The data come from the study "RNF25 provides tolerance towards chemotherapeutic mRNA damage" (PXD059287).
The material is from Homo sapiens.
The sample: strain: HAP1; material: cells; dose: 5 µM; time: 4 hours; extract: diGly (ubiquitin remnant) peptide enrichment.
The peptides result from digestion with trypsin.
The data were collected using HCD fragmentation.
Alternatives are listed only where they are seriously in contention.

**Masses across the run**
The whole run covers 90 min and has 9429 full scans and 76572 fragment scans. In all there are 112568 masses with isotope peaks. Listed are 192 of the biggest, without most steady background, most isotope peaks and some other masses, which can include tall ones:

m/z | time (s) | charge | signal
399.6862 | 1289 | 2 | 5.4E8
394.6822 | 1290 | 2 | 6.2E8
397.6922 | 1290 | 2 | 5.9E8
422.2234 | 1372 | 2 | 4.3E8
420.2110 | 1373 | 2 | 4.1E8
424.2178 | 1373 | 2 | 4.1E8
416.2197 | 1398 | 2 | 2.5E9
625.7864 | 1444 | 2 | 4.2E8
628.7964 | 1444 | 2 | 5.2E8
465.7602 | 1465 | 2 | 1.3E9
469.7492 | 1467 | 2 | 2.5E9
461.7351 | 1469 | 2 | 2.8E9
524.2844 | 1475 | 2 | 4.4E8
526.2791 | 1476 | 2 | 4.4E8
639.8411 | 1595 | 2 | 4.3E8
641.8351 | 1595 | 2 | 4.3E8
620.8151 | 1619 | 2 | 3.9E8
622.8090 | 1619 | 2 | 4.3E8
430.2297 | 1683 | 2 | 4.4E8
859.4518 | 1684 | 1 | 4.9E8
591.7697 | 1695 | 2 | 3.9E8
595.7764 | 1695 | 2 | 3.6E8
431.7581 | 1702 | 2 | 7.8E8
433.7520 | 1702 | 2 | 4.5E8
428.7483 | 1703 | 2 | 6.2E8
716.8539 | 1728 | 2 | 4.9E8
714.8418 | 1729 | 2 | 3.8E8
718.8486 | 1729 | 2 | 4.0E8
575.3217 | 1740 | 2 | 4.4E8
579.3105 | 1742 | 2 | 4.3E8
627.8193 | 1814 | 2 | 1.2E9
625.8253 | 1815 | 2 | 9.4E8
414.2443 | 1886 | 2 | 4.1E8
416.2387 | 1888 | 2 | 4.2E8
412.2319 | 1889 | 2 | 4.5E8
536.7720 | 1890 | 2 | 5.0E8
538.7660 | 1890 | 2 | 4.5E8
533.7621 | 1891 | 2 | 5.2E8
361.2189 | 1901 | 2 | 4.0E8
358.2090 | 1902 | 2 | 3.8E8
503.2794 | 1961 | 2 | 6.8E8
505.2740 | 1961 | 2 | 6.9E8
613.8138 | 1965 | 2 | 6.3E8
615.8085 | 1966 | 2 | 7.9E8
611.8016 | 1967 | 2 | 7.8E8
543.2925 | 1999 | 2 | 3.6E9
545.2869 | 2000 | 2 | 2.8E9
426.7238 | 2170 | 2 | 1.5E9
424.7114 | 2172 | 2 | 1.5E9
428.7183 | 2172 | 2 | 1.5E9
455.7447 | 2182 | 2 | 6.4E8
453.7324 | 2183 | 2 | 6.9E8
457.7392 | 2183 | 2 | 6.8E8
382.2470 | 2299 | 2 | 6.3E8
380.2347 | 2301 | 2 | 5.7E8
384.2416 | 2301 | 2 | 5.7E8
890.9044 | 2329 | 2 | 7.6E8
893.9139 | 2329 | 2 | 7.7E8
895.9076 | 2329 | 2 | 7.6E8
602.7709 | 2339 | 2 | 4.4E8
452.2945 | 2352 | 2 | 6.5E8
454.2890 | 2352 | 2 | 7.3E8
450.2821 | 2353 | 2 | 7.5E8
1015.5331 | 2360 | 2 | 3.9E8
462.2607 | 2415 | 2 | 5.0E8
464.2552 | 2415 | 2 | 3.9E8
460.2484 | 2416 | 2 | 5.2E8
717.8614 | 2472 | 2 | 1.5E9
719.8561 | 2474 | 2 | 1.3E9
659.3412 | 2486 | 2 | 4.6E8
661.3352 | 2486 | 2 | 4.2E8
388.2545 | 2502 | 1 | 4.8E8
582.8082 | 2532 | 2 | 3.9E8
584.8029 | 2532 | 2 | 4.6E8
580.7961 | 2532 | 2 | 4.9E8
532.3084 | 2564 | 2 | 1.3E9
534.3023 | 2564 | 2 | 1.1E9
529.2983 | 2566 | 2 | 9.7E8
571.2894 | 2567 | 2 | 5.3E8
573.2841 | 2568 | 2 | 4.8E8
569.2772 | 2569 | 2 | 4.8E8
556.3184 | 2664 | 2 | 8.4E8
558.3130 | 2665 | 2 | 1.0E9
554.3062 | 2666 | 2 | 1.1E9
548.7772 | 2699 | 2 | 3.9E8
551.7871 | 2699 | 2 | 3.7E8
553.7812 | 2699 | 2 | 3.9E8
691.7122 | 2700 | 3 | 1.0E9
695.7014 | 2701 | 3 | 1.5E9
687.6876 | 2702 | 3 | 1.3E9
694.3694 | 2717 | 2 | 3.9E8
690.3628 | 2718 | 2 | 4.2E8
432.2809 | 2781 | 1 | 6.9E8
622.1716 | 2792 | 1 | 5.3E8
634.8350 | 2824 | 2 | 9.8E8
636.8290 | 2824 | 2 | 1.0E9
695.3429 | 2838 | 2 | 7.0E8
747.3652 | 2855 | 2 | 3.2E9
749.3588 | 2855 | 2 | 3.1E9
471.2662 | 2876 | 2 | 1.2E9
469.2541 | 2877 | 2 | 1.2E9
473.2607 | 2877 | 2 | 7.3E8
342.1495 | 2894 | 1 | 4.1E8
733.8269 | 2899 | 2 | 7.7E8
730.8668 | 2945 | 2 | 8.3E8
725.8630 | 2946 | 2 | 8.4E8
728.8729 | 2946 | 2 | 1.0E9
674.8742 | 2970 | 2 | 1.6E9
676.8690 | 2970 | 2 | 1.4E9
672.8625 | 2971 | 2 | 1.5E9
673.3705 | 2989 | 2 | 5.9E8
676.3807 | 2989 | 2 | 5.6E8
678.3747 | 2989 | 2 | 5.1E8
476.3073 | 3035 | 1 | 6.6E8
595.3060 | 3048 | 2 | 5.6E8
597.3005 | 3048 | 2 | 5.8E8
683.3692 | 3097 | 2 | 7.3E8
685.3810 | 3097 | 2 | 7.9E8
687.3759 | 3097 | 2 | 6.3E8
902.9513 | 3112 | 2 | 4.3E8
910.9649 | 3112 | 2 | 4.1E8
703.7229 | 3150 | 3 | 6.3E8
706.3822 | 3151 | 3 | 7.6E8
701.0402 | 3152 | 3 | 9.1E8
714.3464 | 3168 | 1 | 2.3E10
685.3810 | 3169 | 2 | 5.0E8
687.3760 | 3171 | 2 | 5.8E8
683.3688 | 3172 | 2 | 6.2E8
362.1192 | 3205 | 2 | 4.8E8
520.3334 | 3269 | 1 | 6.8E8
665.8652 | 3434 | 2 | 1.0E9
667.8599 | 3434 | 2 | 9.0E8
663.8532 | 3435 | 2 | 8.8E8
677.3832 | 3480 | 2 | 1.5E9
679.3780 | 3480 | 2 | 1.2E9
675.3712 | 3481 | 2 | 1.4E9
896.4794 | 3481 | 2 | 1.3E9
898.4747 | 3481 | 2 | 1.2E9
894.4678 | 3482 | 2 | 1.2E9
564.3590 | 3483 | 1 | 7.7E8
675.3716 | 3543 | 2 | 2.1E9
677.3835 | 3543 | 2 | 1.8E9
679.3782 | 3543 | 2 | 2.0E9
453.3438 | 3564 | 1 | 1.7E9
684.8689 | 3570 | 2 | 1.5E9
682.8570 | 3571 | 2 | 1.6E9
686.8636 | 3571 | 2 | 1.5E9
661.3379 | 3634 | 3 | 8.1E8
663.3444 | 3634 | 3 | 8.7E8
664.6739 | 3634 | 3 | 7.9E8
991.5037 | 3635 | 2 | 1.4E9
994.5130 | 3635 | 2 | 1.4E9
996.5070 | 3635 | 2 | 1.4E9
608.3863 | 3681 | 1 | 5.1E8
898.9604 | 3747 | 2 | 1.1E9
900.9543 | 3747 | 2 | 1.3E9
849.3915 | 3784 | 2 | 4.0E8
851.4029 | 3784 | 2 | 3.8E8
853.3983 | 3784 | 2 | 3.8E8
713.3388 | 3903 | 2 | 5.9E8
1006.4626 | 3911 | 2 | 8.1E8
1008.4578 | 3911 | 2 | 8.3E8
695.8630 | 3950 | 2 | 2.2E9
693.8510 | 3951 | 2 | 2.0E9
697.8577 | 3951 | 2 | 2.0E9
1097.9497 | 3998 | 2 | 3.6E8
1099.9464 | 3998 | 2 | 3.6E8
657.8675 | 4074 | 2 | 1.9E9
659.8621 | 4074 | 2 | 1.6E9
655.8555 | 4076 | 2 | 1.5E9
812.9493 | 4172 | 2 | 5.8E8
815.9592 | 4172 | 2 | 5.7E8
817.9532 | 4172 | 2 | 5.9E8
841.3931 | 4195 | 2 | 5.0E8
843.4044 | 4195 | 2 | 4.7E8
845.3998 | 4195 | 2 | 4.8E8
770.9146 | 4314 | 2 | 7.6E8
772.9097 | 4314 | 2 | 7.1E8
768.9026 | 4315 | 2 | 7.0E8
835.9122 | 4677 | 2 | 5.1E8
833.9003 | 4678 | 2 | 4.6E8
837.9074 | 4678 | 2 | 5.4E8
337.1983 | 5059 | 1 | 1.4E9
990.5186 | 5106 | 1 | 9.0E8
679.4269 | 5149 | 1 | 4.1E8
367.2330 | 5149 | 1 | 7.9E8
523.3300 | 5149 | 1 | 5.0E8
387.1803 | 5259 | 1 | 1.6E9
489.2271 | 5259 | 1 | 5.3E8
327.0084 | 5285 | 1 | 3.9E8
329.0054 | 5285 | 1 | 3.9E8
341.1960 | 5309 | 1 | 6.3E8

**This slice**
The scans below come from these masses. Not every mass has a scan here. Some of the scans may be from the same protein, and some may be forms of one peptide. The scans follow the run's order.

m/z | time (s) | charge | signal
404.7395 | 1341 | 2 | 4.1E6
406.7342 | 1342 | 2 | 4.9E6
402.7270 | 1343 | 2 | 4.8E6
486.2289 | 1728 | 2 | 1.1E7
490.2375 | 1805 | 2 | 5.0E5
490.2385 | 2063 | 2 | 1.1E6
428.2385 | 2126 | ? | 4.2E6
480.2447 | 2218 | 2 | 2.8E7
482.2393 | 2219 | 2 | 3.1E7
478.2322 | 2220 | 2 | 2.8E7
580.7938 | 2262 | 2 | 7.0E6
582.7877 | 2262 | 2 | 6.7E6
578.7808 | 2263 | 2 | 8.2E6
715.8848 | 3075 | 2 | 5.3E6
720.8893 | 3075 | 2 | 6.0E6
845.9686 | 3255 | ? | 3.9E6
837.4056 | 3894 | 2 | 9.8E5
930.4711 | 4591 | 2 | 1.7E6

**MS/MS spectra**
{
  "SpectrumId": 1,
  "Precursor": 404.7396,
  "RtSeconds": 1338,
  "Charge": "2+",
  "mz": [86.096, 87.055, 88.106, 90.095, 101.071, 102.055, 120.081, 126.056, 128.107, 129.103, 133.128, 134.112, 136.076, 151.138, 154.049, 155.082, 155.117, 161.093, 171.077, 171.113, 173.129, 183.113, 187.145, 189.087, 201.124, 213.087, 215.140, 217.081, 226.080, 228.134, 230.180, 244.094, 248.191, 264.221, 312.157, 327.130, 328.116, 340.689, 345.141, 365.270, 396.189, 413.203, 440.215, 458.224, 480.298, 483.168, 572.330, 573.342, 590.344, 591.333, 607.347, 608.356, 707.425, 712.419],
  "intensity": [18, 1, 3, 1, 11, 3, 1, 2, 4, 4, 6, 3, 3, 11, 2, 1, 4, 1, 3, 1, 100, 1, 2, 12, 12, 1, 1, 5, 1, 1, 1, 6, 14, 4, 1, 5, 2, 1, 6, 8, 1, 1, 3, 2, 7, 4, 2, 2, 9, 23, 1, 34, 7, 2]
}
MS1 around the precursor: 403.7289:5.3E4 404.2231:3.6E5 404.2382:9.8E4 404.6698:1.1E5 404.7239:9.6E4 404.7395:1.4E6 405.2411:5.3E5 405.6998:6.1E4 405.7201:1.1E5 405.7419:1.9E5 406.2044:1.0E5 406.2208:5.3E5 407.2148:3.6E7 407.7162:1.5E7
Assignment: TVQDTLK[+4.0251]
Probability correct: 0.99
Lower-ranked matches: none found
Peak labels: L/I immonium at 86.096 | Q immonium at 101.071 | y1-H2O at 133.128 | y1-NH3 at 134.112 | y1 at 151.138 | a2 at 173.129 | b2-H2O at 183.113 | int. TL-CO at 187.145 | int. DT-CO at 189.087 | b2 at 201.124 | int. TL at 215.140 | int. DT at 217.081 | int. VQ at 228.134 | int. QD at 244.094 | y2 at 264.221 | b3-NH3 at 312.157 | int. QDT-H2O at 327.130 | int. QDT at 345.141 | y3 at 365.270 | int. QDTL at 458.224 | y4 at 480.298 | y5-H2O at 590.344 | y5-NH3 at 591.333 | y5 at 608.356 | y6 at 707.425

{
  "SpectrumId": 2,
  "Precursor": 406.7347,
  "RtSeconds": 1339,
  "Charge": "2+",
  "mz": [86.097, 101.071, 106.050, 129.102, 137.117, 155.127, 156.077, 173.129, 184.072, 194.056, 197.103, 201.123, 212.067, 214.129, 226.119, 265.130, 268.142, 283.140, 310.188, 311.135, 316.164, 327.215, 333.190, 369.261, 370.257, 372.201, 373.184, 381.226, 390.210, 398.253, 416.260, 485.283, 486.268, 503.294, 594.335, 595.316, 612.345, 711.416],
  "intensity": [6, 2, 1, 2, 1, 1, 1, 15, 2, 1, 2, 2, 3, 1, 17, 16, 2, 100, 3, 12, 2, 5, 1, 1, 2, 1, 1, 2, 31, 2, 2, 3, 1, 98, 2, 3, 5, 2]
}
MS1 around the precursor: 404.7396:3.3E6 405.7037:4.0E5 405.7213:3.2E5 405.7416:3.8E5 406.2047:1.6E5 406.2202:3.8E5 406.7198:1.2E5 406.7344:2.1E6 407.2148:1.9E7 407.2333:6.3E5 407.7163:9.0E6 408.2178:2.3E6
Relative to scan 1, the neutral mass is about 3.99 Da heavier. Shared peaks include scan 1's b2. Shifted by that mass: that scan's y1 to 155.127, y3 to 369.261, y5 to 612.345, y6 to 711.416.
Assignment: TVQDTLK[+8.0142]
Probability correct: 0.75
Lower-ranked matches: none found
Peak labels: L/I immonium at 86.097 | Q immonium at 101.071 | y1-H2O at 137.117 | y1 at 155.127 | a2 at 173.129 | b2 at 201.123 | y3 at 369.261 | y5-H2O at 594.335 | y5-NH3 at 595.316 | y5 at 612.345 | y6 at 711.416

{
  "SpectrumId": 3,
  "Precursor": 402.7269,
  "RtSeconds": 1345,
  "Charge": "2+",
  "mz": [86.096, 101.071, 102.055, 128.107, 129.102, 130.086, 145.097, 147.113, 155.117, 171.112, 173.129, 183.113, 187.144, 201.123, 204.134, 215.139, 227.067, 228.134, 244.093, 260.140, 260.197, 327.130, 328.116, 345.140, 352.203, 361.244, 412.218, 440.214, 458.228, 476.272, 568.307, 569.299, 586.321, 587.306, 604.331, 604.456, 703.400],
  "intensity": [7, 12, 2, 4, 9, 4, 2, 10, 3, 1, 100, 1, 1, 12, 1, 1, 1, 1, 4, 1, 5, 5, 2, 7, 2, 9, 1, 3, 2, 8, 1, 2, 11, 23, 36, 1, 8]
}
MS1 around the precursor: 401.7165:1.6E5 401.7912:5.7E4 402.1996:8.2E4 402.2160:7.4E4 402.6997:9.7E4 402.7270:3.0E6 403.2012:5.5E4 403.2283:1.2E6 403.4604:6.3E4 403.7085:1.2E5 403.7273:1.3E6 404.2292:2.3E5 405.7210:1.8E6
Against scan 1, the neutral mass is about 4.03 Da lighter. Recurring here: that scan's b2. Moved by the same mass: that scan's y1 to 147.113, y2 to 260.197, y3 to 361.244, y4 to 476.272, y5 to 604.331.
Assignment: TVQDTLK
Probability correct: 0.99
Lower-ranked matches: none found
Peak labels: L/I immonium at 86.096 | Q immonium at 101.071 | y1-H2O at 129.102 | y1-NH3 at 130.086 | y1 at 147.113 | a2 at 173.129 | b2-H2O at 183.113 | int. TL-CO at 187.144 | b2 at 201.123 | int. TL at 215.139 | int. VQ at 228.134 | int. QD at 244.093 | y2 at 260.197 | int. QDT-H2O at 327.130 | int. QDT at 345.140 | y6^2 at 352.203 | y3 at 361.244 | int. QDTL at 458.228 | y4 at 476.272 | y5-H2O at 586.321 | y5-NH3 at 587.306 | y5 at 604.331 | y6 at 703.400

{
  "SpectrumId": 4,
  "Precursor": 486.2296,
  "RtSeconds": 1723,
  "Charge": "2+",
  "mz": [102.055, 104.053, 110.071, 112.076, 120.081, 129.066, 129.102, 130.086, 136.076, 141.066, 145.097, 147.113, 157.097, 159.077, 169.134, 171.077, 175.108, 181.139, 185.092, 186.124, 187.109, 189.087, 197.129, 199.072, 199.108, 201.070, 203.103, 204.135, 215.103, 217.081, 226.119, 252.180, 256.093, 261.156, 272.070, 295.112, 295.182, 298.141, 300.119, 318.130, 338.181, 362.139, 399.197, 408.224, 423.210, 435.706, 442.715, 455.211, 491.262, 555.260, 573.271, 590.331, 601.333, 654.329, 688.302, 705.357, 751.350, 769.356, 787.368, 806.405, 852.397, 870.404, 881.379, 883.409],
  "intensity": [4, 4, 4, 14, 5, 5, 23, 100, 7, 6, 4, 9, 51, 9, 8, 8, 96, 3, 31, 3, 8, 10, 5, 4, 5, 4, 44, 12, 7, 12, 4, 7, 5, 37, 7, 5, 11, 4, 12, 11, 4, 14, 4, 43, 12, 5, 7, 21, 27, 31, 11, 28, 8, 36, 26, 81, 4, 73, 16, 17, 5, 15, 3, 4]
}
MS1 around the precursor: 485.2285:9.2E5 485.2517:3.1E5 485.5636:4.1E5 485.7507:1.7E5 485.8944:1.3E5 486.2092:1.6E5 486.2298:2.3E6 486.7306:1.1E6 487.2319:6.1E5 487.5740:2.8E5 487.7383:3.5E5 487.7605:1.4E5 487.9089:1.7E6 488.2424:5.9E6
Assignment: TTDVM[+15.9949]FGGK
Probability correct: 0.99
Lower-ranked matches: none found
Peak labels: M immonium at 104.053 | F immonium at 120.081 | y1-H2O at 129.102 | y1-NH3 at 130.086 | y1 at 147.113 | a2 at 175.108 | b2-H2O at 185.092 | y2-H2O at 186.124 | y2-NH3 at 187.109 | int. TD-CO at 189.087 | int. TD-H2O at 199.072 | b2 at 203.103 | y2 at 204.135 | int. DV at 215.103 | int. TD at 217.081 | y3 at 261.156 | int. M[+15.9949]F at 295.112 | b3-H2O at 300.119 | b3 at 318.130 | int. DVM[+15.9949] at 362.139 | y4 at 408.224 | y8^2 at 435.706 | y5-CH4SO at 491.262 | y5 at 555.260 | y6-CH4SO at 590.331 | y6 at 654.329 | y7-CH4SO at 705.357 | y7-H2O at 751.350 | y7 at 769.356 | y8-CH4SO at 806.405 | y8-H2O at 852.397 | y8 at 870.404

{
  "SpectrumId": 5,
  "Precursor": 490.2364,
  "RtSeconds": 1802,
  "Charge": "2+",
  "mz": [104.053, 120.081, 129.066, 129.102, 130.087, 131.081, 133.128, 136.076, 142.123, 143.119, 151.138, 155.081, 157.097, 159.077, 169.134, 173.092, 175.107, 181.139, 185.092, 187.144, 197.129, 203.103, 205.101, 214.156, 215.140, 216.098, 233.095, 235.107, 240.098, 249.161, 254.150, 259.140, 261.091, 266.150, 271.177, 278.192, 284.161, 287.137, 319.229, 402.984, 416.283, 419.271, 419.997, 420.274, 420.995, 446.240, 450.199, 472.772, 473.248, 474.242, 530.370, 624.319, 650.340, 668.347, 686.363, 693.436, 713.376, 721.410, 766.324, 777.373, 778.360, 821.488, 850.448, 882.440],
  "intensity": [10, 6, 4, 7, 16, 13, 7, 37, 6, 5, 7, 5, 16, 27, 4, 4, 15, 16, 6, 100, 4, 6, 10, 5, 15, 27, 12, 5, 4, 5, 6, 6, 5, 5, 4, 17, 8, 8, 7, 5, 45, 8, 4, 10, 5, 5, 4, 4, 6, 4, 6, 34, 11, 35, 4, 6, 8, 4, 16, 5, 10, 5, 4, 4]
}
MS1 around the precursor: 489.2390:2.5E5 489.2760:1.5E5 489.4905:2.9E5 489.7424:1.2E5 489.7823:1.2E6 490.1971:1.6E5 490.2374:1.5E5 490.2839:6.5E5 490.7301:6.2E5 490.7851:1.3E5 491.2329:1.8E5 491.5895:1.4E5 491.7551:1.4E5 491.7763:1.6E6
Assignment: unassigned

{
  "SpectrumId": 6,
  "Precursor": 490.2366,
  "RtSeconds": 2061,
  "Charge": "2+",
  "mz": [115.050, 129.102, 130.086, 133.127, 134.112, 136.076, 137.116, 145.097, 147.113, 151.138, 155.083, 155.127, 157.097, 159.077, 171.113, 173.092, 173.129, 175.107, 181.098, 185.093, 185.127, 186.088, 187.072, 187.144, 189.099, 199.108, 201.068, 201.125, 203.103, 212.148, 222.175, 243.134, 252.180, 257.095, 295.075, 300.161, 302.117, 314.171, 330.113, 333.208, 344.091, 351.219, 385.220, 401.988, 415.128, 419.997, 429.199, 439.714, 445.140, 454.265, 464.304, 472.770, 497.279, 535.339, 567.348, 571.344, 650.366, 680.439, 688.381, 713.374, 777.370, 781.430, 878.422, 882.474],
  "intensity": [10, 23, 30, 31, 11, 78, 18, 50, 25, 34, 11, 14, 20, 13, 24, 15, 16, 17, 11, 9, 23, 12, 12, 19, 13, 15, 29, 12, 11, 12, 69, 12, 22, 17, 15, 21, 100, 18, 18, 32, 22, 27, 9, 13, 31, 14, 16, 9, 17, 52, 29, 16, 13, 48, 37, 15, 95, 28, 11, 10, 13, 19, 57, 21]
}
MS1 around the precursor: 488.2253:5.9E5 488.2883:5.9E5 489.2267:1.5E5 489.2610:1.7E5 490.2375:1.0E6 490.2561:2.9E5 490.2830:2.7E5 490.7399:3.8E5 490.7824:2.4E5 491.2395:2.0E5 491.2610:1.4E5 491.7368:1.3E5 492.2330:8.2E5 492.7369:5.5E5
Assignment: TTDVM[+15.9949]FGGK[+8.0142]
Probability correct: 0.45
Lower-ranked matches: TTEGTSQQK [0.05]
Peak labels (top candidate): y1-H2O at 137.116 | y1 at 155.127 | a2 at 175.107 | b2-H2O at 185.093 | b2 at 203.103 | y2 at 212.148 | y8^2 at 439.714 | y7-CH4SO at 713.374 | y7 at 777.370 | y8 at 878.422

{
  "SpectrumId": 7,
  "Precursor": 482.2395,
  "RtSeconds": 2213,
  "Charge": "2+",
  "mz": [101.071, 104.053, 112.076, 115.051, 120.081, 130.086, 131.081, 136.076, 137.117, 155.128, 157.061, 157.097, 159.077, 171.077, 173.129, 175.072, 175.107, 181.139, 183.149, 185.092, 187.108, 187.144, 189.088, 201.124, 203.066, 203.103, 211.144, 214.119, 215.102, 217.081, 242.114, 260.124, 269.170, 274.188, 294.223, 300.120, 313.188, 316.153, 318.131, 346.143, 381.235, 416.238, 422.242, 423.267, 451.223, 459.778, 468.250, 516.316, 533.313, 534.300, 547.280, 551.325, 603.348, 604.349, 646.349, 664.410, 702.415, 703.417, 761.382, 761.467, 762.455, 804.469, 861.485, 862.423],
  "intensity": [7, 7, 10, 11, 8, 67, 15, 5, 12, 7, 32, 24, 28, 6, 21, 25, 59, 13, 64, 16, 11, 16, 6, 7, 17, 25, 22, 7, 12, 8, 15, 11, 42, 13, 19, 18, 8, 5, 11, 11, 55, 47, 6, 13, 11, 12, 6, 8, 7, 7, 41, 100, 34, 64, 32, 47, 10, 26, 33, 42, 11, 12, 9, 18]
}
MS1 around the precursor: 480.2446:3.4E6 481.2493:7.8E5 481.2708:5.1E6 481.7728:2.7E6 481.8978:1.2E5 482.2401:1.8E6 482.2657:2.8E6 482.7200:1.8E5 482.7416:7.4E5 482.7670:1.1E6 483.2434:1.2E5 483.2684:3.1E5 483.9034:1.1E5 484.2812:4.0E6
Against scan 4, the neutral mass is about 7.98 Da lighter. Recurring here: scan 4's b2 and b3. Moved by the same mass: that scan's y5 to 547.280, y6 to 646.349, y7 to 761.382, y8 to 862.423.
Assignment: TTDVMFGGK[+8.0142]
Probability correct: 0.99
Lower-ranked matches: none found
Peak labels: M immonium at 104.053 | F immonium at 120.081 | y1-H2O at 137.117 | y1 at 155.128 | a2 at 175.107 | b2-H2O at 185.092 | b2 at 203.103 | y3 at 269.170 | b3-H2O at 300.120 | int. TDV at 316.153 | b3 at 318.131 | int. DVM at 346.143 | y4 at 416.238 | y5 at 547.280 | y6 at 646.349 | y7 at 761.382 | y8 at 862.423

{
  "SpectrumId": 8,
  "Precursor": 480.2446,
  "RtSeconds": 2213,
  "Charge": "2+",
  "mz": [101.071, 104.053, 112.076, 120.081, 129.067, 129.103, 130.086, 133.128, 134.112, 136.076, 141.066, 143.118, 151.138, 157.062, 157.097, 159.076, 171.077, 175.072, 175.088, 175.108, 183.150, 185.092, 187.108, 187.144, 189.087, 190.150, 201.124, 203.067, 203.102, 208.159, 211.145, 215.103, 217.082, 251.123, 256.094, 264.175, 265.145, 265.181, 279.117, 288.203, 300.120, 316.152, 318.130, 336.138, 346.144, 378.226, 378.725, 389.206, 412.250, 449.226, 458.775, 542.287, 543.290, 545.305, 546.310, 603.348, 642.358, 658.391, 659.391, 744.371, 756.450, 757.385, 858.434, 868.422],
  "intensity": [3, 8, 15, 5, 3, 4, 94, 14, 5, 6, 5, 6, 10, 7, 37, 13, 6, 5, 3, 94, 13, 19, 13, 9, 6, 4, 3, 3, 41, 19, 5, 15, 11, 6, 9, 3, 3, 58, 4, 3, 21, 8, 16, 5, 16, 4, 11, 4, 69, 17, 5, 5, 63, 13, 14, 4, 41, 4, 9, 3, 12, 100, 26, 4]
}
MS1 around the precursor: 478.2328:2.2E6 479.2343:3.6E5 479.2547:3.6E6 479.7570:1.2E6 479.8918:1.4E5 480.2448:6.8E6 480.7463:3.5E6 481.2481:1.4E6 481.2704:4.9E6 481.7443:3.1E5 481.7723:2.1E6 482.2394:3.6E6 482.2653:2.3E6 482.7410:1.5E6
Compared with scan 7, this peptide measures about 3.99 Da lighter. Shared peaks include that scan's b2 and b3. Shifted by that mass: that scan's y1 to 151.138, y3 to 265.181, y4 to 412.250, y5 to 543.290, y6 to 642.358.
Assignment: TTDVMFGGK[+4.0251]
Probability correct: 0.99
Lower-ranked matches: none found
Peak labels: M immonium at 104.053 | F immonium at 120.081 | y1-H2O at 133.128 | y1-NH3 at 134.112 | y1 at 151.138 | a2 at 175.108 | b2-H2O at 185.092 | int. DV-CO at 187.108 | int. TD-CO at 189.087 | y2-H2O at 190.150 | b2 at 203.102 | y2 at 208.159 | int. DV at 215.103 | int. TD at 217.082 | int. MF-CO at 251.123 | y3 at 265.181 | int. MF at 279.117 | b3-H2O at 300.120 | int. TDV at 316.152 | b3 at 318.130 | int. MFG at 336.138 | int. DVM at 346.144 | y4 at 412.250 | y5 at 543.290 | y6 at 642.358 | y7 at 757.385 | y8 at 858.434

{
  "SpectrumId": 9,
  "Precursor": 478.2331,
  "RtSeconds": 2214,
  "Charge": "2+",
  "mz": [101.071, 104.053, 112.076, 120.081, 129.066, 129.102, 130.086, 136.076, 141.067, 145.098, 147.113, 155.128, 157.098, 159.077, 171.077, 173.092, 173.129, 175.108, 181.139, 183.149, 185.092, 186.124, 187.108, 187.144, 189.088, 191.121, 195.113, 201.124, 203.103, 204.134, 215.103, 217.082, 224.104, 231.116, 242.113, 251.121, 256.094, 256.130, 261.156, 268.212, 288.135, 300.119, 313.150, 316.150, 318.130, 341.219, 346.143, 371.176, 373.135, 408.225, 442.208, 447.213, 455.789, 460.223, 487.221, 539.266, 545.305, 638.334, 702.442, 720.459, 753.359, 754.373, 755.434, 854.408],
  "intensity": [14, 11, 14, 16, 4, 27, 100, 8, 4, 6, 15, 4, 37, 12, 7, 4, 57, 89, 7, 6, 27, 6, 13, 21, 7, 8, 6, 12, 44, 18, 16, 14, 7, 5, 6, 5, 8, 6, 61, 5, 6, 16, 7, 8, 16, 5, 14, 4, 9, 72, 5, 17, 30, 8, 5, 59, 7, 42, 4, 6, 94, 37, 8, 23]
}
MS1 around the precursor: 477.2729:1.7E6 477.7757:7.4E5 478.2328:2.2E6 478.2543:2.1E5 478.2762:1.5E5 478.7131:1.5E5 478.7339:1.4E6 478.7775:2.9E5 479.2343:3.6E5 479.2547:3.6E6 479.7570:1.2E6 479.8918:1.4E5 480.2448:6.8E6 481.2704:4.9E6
Against scan 8, this peptide measures about 4.02 Da lighter. Shared peaks include that scan's b2 and b3. Moved by the same mass: that scan's y1 to 147.113, y2 to 204.134, y3 to 261.156, y4 to 408.225, y5 to 539.266.
Assignment: TTDVMFGGK
Probability correct: 0.99
Lower-ranked matches: none found
Peak labels: M immonium at 104.053 | F immonium at 120.081 | y1-H2O at 129.102 | y1-NH3 at 130.086 | y1 at 147.113 | a2 at 175.108 | b2-H2O at 185.092 | y2-H2O at 186.124 | y2-NH3 at 187.108 | int. TD-CO at 189.088 | b2 at 203.103 | y2 at 204.134 | int. DV at 215.103 | int. TD at 217.082 | int. VM at 231.116 | y3 at 261.156 | b3-H2O at 300.119 | int. TDV at 316.150 | b3 at 318.130 | int. DVM at 346.143 | y4 at 408.225 | y5 at 539.266 | y6 at 638.334 | y7 at 753.359 | y8 at 854.408

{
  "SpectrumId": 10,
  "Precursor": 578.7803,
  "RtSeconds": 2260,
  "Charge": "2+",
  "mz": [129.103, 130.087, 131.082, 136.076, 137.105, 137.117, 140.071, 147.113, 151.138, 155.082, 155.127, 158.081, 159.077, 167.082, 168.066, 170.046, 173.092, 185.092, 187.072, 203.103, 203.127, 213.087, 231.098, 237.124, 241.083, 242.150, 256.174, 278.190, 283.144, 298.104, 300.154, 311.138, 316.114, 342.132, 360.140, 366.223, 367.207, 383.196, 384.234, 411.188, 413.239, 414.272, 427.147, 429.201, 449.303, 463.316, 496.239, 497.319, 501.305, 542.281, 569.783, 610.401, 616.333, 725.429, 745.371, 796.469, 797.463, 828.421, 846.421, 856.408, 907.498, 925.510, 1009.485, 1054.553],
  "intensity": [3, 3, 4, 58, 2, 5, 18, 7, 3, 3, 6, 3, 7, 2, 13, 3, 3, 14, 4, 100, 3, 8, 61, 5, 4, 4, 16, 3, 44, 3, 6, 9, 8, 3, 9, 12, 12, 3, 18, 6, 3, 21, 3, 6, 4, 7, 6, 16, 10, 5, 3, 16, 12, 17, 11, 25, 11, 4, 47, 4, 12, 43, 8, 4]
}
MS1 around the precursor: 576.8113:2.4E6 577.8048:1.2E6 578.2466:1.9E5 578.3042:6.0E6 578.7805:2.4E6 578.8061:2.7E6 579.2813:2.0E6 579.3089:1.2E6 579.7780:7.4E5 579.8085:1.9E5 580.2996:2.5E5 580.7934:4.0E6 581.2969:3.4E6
Assignment: FYTEDSPGLK
Probability correct: 0.99
Lower-ranked matches: none found
Peak labels: y1-H2O at 129.103 | y1-NH3 at 130.087 | Y immonium at 136.076 | y1 at 147.113 | y5-H2O^2 at 242.150 | a2 at 283.144 | y6-NH3^2 at 300.154 | b2 at 311.138 | y4 at 414.272 | y9-H2O^2 at 496.239 | y5 at 501.305 | precursor-H2O^2 at 569.783 | y6 at 616.333 | y7 at 745.371 | y8-H2O at 828.421 | y8 at 846.421 | y9 at 1009.485

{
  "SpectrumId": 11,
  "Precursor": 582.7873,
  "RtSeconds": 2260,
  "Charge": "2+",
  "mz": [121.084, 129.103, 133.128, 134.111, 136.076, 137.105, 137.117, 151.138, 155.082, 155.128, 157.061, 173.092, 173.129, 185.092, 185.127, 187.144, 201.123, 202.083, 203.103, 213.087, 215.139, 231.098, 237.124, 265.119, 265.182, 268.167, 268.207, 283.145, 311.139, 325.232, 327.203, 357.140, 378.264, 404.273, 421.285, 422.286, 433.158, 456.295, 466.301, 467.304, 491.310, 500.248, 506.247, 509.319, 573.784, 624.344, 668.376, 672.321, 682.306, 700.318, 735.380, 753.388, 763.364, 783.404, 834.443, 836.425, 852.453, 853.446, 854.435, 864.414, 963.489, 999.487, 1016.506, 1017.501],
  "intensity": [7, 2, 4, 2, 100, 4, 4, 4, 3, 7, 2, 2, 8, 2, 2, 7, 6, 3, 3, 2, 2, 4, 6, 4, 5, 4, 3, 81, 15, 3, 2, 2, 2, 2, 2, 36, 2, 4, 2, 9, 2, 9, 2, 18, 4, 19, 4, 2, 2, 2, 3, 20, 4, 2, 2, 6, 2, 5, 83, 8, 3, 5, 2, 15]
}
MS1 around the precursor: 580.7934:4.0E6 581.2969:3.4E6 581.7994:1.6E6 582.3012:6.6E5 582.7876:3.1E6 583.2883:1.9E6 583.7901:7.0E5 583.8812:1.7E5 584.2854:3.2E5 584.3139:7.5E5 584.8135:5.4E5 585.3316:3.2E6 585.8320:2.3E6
Relative to scan 10, this peptide measures about 8.01 Da heavier. Shared peaks include that scan's b2. Moved by the same mass: scan 10's y1 to 155.128, y4 to 422.286, y5 to 509.319, y6 to 624.344, y7 to 753.388.
Assignment: FYTEDSPGLK[+8.0142]
Probability correct: 0.99
Lower-ranked matches: none found
Peak labels: Y immonium at 136.076 | y1-H2O at 137.117 | int. PG at 155.082 | y1 at 155.128 | int. SP at 185.092 | int. TE-CO at 203.103 | int. TE-H2O at 213.087 | int. TE at 231.098 | int. YT-CO at 237.124 | int. YT at 265.119 | int. PGL at 268.167 | a2 at 283.145 | b2 at 311.139 | y3 at 325.232 | int. DSPG at 357.140 | y4-H2O at 404.273 | y4 at 422.286 | int. TEDS at 433.158 | y5-H2O at 491.310 | y9-H2O^2 at 500.248 | y5 at 509.319 | precursor-H2O^2 at 573.784 | y6 at 624.344 | y7-H2O at 735.380 | y7 at 753.388 | y8-H2O at 836.425 | y8 at 854.435 | y9-H2O at 999.487 | y9 at 1017.501

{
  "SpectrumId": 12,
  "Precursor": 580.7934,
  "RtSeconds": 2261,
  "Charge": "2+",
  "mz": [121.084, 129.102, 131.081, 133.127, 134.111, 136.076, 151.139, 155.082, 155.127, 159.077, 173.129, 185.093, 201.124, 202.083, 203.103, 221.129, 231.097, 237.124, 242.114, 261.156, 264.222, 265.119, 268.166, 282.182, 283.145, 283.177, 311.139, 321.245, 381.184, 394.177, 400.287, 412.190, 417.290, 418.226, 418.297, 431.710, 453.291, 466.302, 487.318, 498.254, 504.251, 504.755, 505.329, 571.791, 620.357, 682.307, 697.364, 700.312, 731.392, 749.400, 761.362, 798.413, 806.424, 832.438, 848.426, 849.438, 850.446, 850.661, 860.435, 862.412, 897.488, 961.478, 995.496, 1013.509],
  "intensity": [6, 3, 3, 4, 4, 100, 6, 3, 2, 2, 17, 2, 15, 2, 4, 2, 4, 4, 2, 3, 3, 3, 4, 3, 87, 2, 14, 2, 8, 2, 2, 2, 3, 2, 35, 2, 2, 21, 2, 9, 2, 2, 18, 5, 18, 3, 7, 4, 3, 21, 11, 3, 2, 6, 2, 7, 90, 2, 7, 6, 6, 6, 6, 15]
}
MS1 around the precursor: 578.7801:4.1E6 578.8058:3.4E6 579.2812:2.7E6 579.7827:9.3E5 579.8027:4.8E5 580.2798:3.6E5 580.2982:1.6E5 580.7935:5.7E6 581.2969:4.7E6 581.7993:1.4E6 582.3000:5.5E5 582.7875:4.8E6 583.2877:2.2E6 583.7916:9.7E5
Against scan 10, the neutral mass is about 4.03 Da heavier. Recurring here: that scan's b2. Shifted by that mass: scan 10's y1 to 151.139, y4 to 418.297, y5 to 505.329, y6 to 620.357, y7 to 749.400.
Assignment: FYTEDSPGLK[+4.0251]
Probability correct: 0.99
Lower-ranked matches: none found
Peak labels: y1-H2O at 133.127 | y1-NH3 at 134.111 | Y immonium at 136.076 | y1 at 151.139 | int. PG at 155.082 | int. SP at 185.093 | int. TE-CO at 203.103 | int. TE at 231.097 | int. YT-CO at 237.124 | int. SPG at 242.114 | y2 at 264.222 | int. YT at 265.119 | int. PGL at 268.166 | a2 at 283.145 | b2 at 311.139 | y3 at 321.245 | b3-H2O at 394.177 | y4-H2O at 400.287 | b3 at 412.190 | y4 at 418.297 | y5-H2O at 487.318 | y9-H2O^2 at 498.254 | y5 at 505.329 | precursor-H2O^2 at 571.791 | y6 at 620.357 | y7-H2O at 731.392 | y7 at 749.400 | y8-H2O at 832.438 | y8 at 850.446 | y9-H2O at 995.496 | y9 at 1013.509

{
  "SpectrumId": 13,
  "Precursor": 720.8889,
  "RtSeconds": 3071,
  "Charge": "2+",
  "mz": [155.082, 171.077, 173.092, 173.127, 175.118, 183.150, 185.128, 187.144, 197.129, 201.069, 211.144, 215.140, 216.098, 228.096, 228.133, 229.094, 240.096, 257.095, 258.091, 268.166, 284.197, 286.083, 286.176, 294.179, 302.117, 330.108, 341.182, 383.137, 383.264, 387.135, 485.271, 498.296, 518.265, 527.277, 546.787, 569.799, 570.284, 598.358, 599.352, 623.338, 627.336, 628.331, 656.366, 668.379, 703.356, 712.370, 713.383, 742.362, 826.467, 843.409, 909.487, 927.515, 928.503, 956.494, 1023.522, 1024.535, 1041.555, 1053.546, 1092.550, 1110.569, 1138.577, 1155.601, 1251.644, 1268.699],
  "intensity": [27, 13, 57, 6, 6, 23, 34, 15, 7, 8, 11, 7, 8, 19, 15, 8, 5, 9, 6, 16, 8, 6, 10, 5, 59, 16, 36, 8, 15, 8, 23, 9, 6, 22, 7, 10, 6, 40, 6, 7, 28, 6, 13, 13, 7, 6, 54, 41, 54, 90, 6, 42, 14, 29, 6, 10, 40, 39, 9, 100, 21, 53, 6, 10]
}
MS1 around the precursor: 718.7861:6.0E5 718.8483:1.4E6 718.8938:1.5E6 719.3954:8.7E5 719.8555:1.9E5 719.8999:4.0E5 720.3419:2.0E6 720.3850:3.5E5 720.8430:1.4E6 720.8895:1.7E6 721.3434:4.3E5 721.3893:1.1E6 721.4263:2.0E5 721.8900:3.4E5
Assignment: TALNNTLDLSNVR[+10.0083]
Probability correct: 0.99
Lower-ranked matches: none found
Peak labels: b2-H2O at 155.082 | b2 at 173.092 | y1 at 185.128 | int. TL-CO at 187.144 | int. TL-H2O at 197.129 | int. TL at 215.140 | int. NT at 216.098 | int. LN at 228.133 | int. NN at 229.094 | b3-H2O at 268.166 | y2 at 284.197 | b3 at 286.176 | y4 at 485.271 | y5 at 598.358 | precursor-NH3^2 at 712.370 | y6 at 713.383 | y7 at 826.467 | y8 at 927.515 | y9-NH3 at 1024.535 | y9 at 1041.555 | y10-NH3 at 1138.577 | y10 at 1155.601

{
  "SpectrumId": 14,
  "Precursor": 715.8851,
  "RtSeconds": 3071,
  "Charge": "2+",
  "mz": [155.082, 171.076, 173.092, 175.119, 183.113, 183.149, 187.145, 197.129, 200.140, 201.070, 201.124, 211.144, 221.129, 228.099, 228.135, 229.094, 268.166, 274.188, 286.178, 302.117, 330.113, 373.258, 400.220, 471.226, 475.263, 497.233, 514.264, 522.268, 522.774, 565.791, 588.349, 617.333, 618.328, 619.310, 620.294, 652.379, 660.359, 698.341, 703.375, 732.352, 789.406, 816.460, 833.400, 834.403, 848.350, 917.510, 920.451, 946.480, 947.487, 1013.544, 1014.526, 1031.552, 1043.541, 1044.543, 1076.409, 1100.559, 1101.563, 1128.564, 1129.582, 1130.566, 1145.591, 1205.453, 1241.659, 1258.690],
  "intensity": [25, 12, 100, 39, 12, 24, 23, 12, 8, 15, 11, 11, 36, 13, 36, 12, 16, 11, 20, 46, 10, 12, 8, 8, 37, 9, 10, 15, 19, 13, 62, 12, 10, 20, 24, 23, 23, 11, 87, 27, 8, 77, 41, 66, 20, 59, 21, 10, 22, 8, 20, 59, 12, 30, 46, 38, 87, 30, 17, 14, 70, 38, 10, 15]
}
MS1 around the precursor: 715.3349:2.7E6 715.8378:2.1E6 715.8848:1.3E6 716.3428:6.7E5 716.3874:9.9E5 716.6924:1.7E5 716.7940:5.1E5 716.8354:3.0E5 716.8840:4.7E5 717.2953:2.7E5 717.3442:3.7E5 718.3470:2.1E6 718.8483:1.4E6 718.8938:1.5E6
Relative to scan 13, the neutral mass is about 10.01 Da lighter. Shared peaks include scan 13's b2 and b3. Moved by the same mass: scan 13's y1 to 175.119, y2 to 274.188, y4 to 475.263, y5 to 588.349, y6 to 703.375.
Assignment: TALNNTLDLSNVR
Probability correct: 0.99
Lower-ranked matches: none found
Peak labels: b2-H2O at 155.082 | b2 at 173.092 | y1 at 175.119 | int. LS-H2O at 183.113 | int. LN-CO at 200.140 | int. LS at 201.124 | int. LN at 228.135 | int. NN at 229.094 | b3-H2O at 268.166 | y2 at 274.188 | b3 at 286.178 | b4 at 400.220 | y4 at 475.263 | b5-NH3 at 497.233 | b5 at 514.264 | y5 at 588.349 | y6 at 703.375 | y7 at 816.460 | y8 at 917.510 | y9-H2O at 1013.544 | y9-NH3 at 1014.526 | y9 at 1031.552 | b10 at 1043.541 | y10-NH3 at 1128.564 | y10 at 1145.591 | y11-NH3 at 1241.659 | y11 at 1258.690

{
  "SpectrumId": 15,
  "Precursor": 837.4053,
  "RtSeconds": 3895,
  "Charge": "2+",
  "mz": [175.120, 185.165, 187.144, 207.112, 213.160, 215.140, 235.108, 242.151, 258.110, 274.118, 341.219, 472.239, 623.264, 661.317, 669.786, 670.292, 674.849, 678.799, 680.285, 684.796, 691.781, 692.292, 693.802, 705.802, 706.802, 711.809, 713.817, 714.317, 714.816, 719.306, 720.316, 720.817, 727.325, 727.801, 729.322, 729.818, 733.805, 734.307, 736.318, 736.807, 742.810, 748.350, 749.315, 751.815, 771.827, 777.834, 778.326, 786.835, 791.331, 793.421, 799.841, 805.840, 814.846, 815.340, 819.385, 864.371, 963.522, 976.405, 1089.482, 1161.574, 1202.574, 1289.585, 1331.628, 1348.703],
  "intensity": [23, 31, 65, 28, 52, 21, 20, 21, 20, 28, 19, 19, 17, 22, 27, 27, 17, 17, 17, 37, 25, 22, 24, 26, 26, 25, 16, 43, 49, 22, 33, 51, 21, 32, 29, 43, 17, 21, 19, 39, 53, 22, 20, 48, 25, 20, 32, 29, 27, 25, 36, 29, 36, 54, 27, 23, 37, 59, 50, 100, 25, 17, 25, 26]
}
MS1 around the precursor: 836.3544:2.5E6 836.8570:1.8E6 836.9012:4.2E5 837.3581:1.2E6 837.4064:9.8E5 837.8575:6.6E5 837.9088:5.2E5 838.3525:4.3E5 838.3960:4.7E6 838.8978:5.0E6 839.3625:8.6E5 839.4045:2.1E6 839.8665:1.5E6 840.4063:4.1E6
Assignment: TIQELLC[+125.0477]SPSEYR[+10.0083]
Probability correct: 0.90
Lower-ranked matches: none found
Peak labels: a2 at 187.144 | b2 at 215.140 | b4 at 472.239 | y5 at 661.317 | y6 at 748.350 | y7 at 976.405 | y8 at 1089.482 | y9 at 1202.574 | y10 at 1331.628

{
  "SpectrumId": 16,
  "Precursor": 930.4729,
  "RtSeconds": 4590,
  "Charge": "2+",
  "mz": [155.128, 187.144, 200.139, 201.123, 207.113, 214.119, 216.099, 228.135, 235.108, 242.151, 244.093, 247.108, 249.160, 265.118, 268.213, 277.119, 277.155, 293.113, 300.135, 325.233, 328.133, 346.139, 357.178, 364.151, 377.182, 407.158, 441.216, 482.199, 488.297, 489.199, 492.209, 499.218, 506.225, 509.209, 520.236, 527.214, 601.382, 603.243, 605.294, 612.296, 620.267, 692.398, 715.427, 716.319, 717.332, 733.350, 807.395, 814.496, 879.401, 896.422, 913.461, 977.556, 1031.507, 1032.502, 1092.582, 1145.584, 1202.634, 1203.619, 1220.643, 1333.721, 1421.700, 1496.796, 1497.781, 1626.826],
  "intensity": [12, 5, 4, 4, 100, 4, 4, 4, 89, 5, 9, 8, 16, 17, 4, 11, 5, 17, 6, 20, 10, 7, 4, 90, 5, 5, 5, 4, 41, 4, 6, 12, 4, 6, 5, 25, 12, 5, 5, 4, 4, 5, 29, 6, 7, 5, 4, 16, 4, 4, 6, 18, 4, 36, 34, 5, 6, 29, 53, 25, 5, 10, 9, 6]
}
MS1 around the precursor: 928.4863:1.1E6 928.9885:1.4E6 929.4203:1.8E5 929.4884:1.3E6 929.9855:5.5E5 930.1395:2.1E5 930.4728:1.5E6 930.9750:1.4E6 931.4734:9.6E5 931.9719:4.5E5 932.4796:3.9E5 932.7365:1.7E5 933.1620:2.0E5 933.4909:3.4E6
Assignment: SFEYIQDYVNIYGLK[+8.0142]
Probability correct: 0.99
Lower-ranked matches: none found
Peak labels: y1 at 155.128 | int. NI-CO at 200.139 | a2 at 207.113 | int. VN at 214.119 | int. QD-CO at 216.099 | int. NI at 228.135 | b2 at 235.108 | int. IQ at 242.151 | int. QD at 244.093 | int. YI-CO at 249.160 | int. EY-CO at 265.118 | y2 at 268.213 | int. FE at 277.119 | int. YI at 277.155 | int. EY at 293.113 | y3 at 325.233 | b3-H2O at 346.139 | int. IQD at 357.178 | b3 at 364.151 | int. YVN at 377.182 | int. QDY at 407.158 | y4 at 488.297 | int. DYVN at 492.209 | a4 at 499.218 | int. QDYV at 506.225 | b4-H2O at 509.209 | b4 at 527.214 | y5 at 601.382 | y6 at 715.427 | y7 at 814.496 | y8 at 977.556 | y9 at 1092.582 | y10-H2O at 1202.634 | y10-NH3 at 1203.619 | y10 at 1220.643 | y11 at 1333.721 | y12 at 1496.796

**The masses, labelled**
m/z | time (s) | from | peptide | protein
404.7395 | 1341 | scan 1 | TVQDTLK[+4.0251] | WASHC5
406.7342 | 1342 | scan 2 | TVQDTLK[+8.0142] (uncertain) | WASHC5, if the peptide is right
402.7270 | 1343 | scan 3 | TVQDTLK | WASHC5
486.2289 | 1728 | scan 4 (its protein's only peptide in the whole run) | TTDVM[+15.9949]FGGK | AHCYL1 (rests on one peptide)
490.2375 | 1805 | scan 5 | unknown | -
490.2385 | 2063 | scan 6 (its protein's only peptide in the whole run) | TTDVM[+15.9949]FGGK[+8.0142] (only a guess) | AHCYL1, if the peptide is right (rests on one peptide)
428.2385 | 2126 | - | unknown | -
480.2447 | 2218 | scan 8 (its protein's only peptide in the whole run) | TTDVMFGGK[+4.0251] | AHCYL1 (rests on one peptide)
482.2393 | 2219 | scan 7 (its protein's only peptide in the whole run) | TTDVMFGGK[+8.0142] | AHCYL1 (rests on one peptide)
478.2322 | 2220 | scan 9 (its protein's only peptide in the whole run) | TTDVMFGGK | AHCYL1 (rests on one peptide)
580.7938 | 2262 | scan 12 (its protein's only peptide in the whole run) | FYTEDSPGLK[+4.0251] | SEC61B (rests on one peptide)
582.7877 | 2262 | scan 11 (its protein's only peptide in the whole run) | FYTEDSPGLK[+8.0142] | SEC61B (rests on one peptide)
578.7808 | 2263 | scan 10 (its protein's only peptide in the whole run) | FYTEDSPGLK | SEC61B (rests on one peptide)
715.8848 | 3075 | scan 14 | TALNNTLDLSNVR | WASHC5
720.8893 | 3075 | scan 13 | TALNNTLDLSNVR[+10.0083] | WASHC5
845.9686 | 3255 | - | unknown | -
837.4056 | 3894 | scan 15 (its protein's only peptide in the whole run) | TIQELLC[+125.0477]SPSEYR[+10.0083] | HAUS7 (rests on one peptide)
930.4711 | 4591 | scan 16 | SFEYIQDYVNIYGLK[+8.0142] | WASHC5

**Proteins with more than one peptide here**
- Scans 1, 3, 13, 14 and 16: 3 peptides of WASH complex subunit 5 (WASHC5, Q12768). These scans cover residues 312-324, 754-768 and 904-910 of its 1159 residues. Scan 2 may belong here too.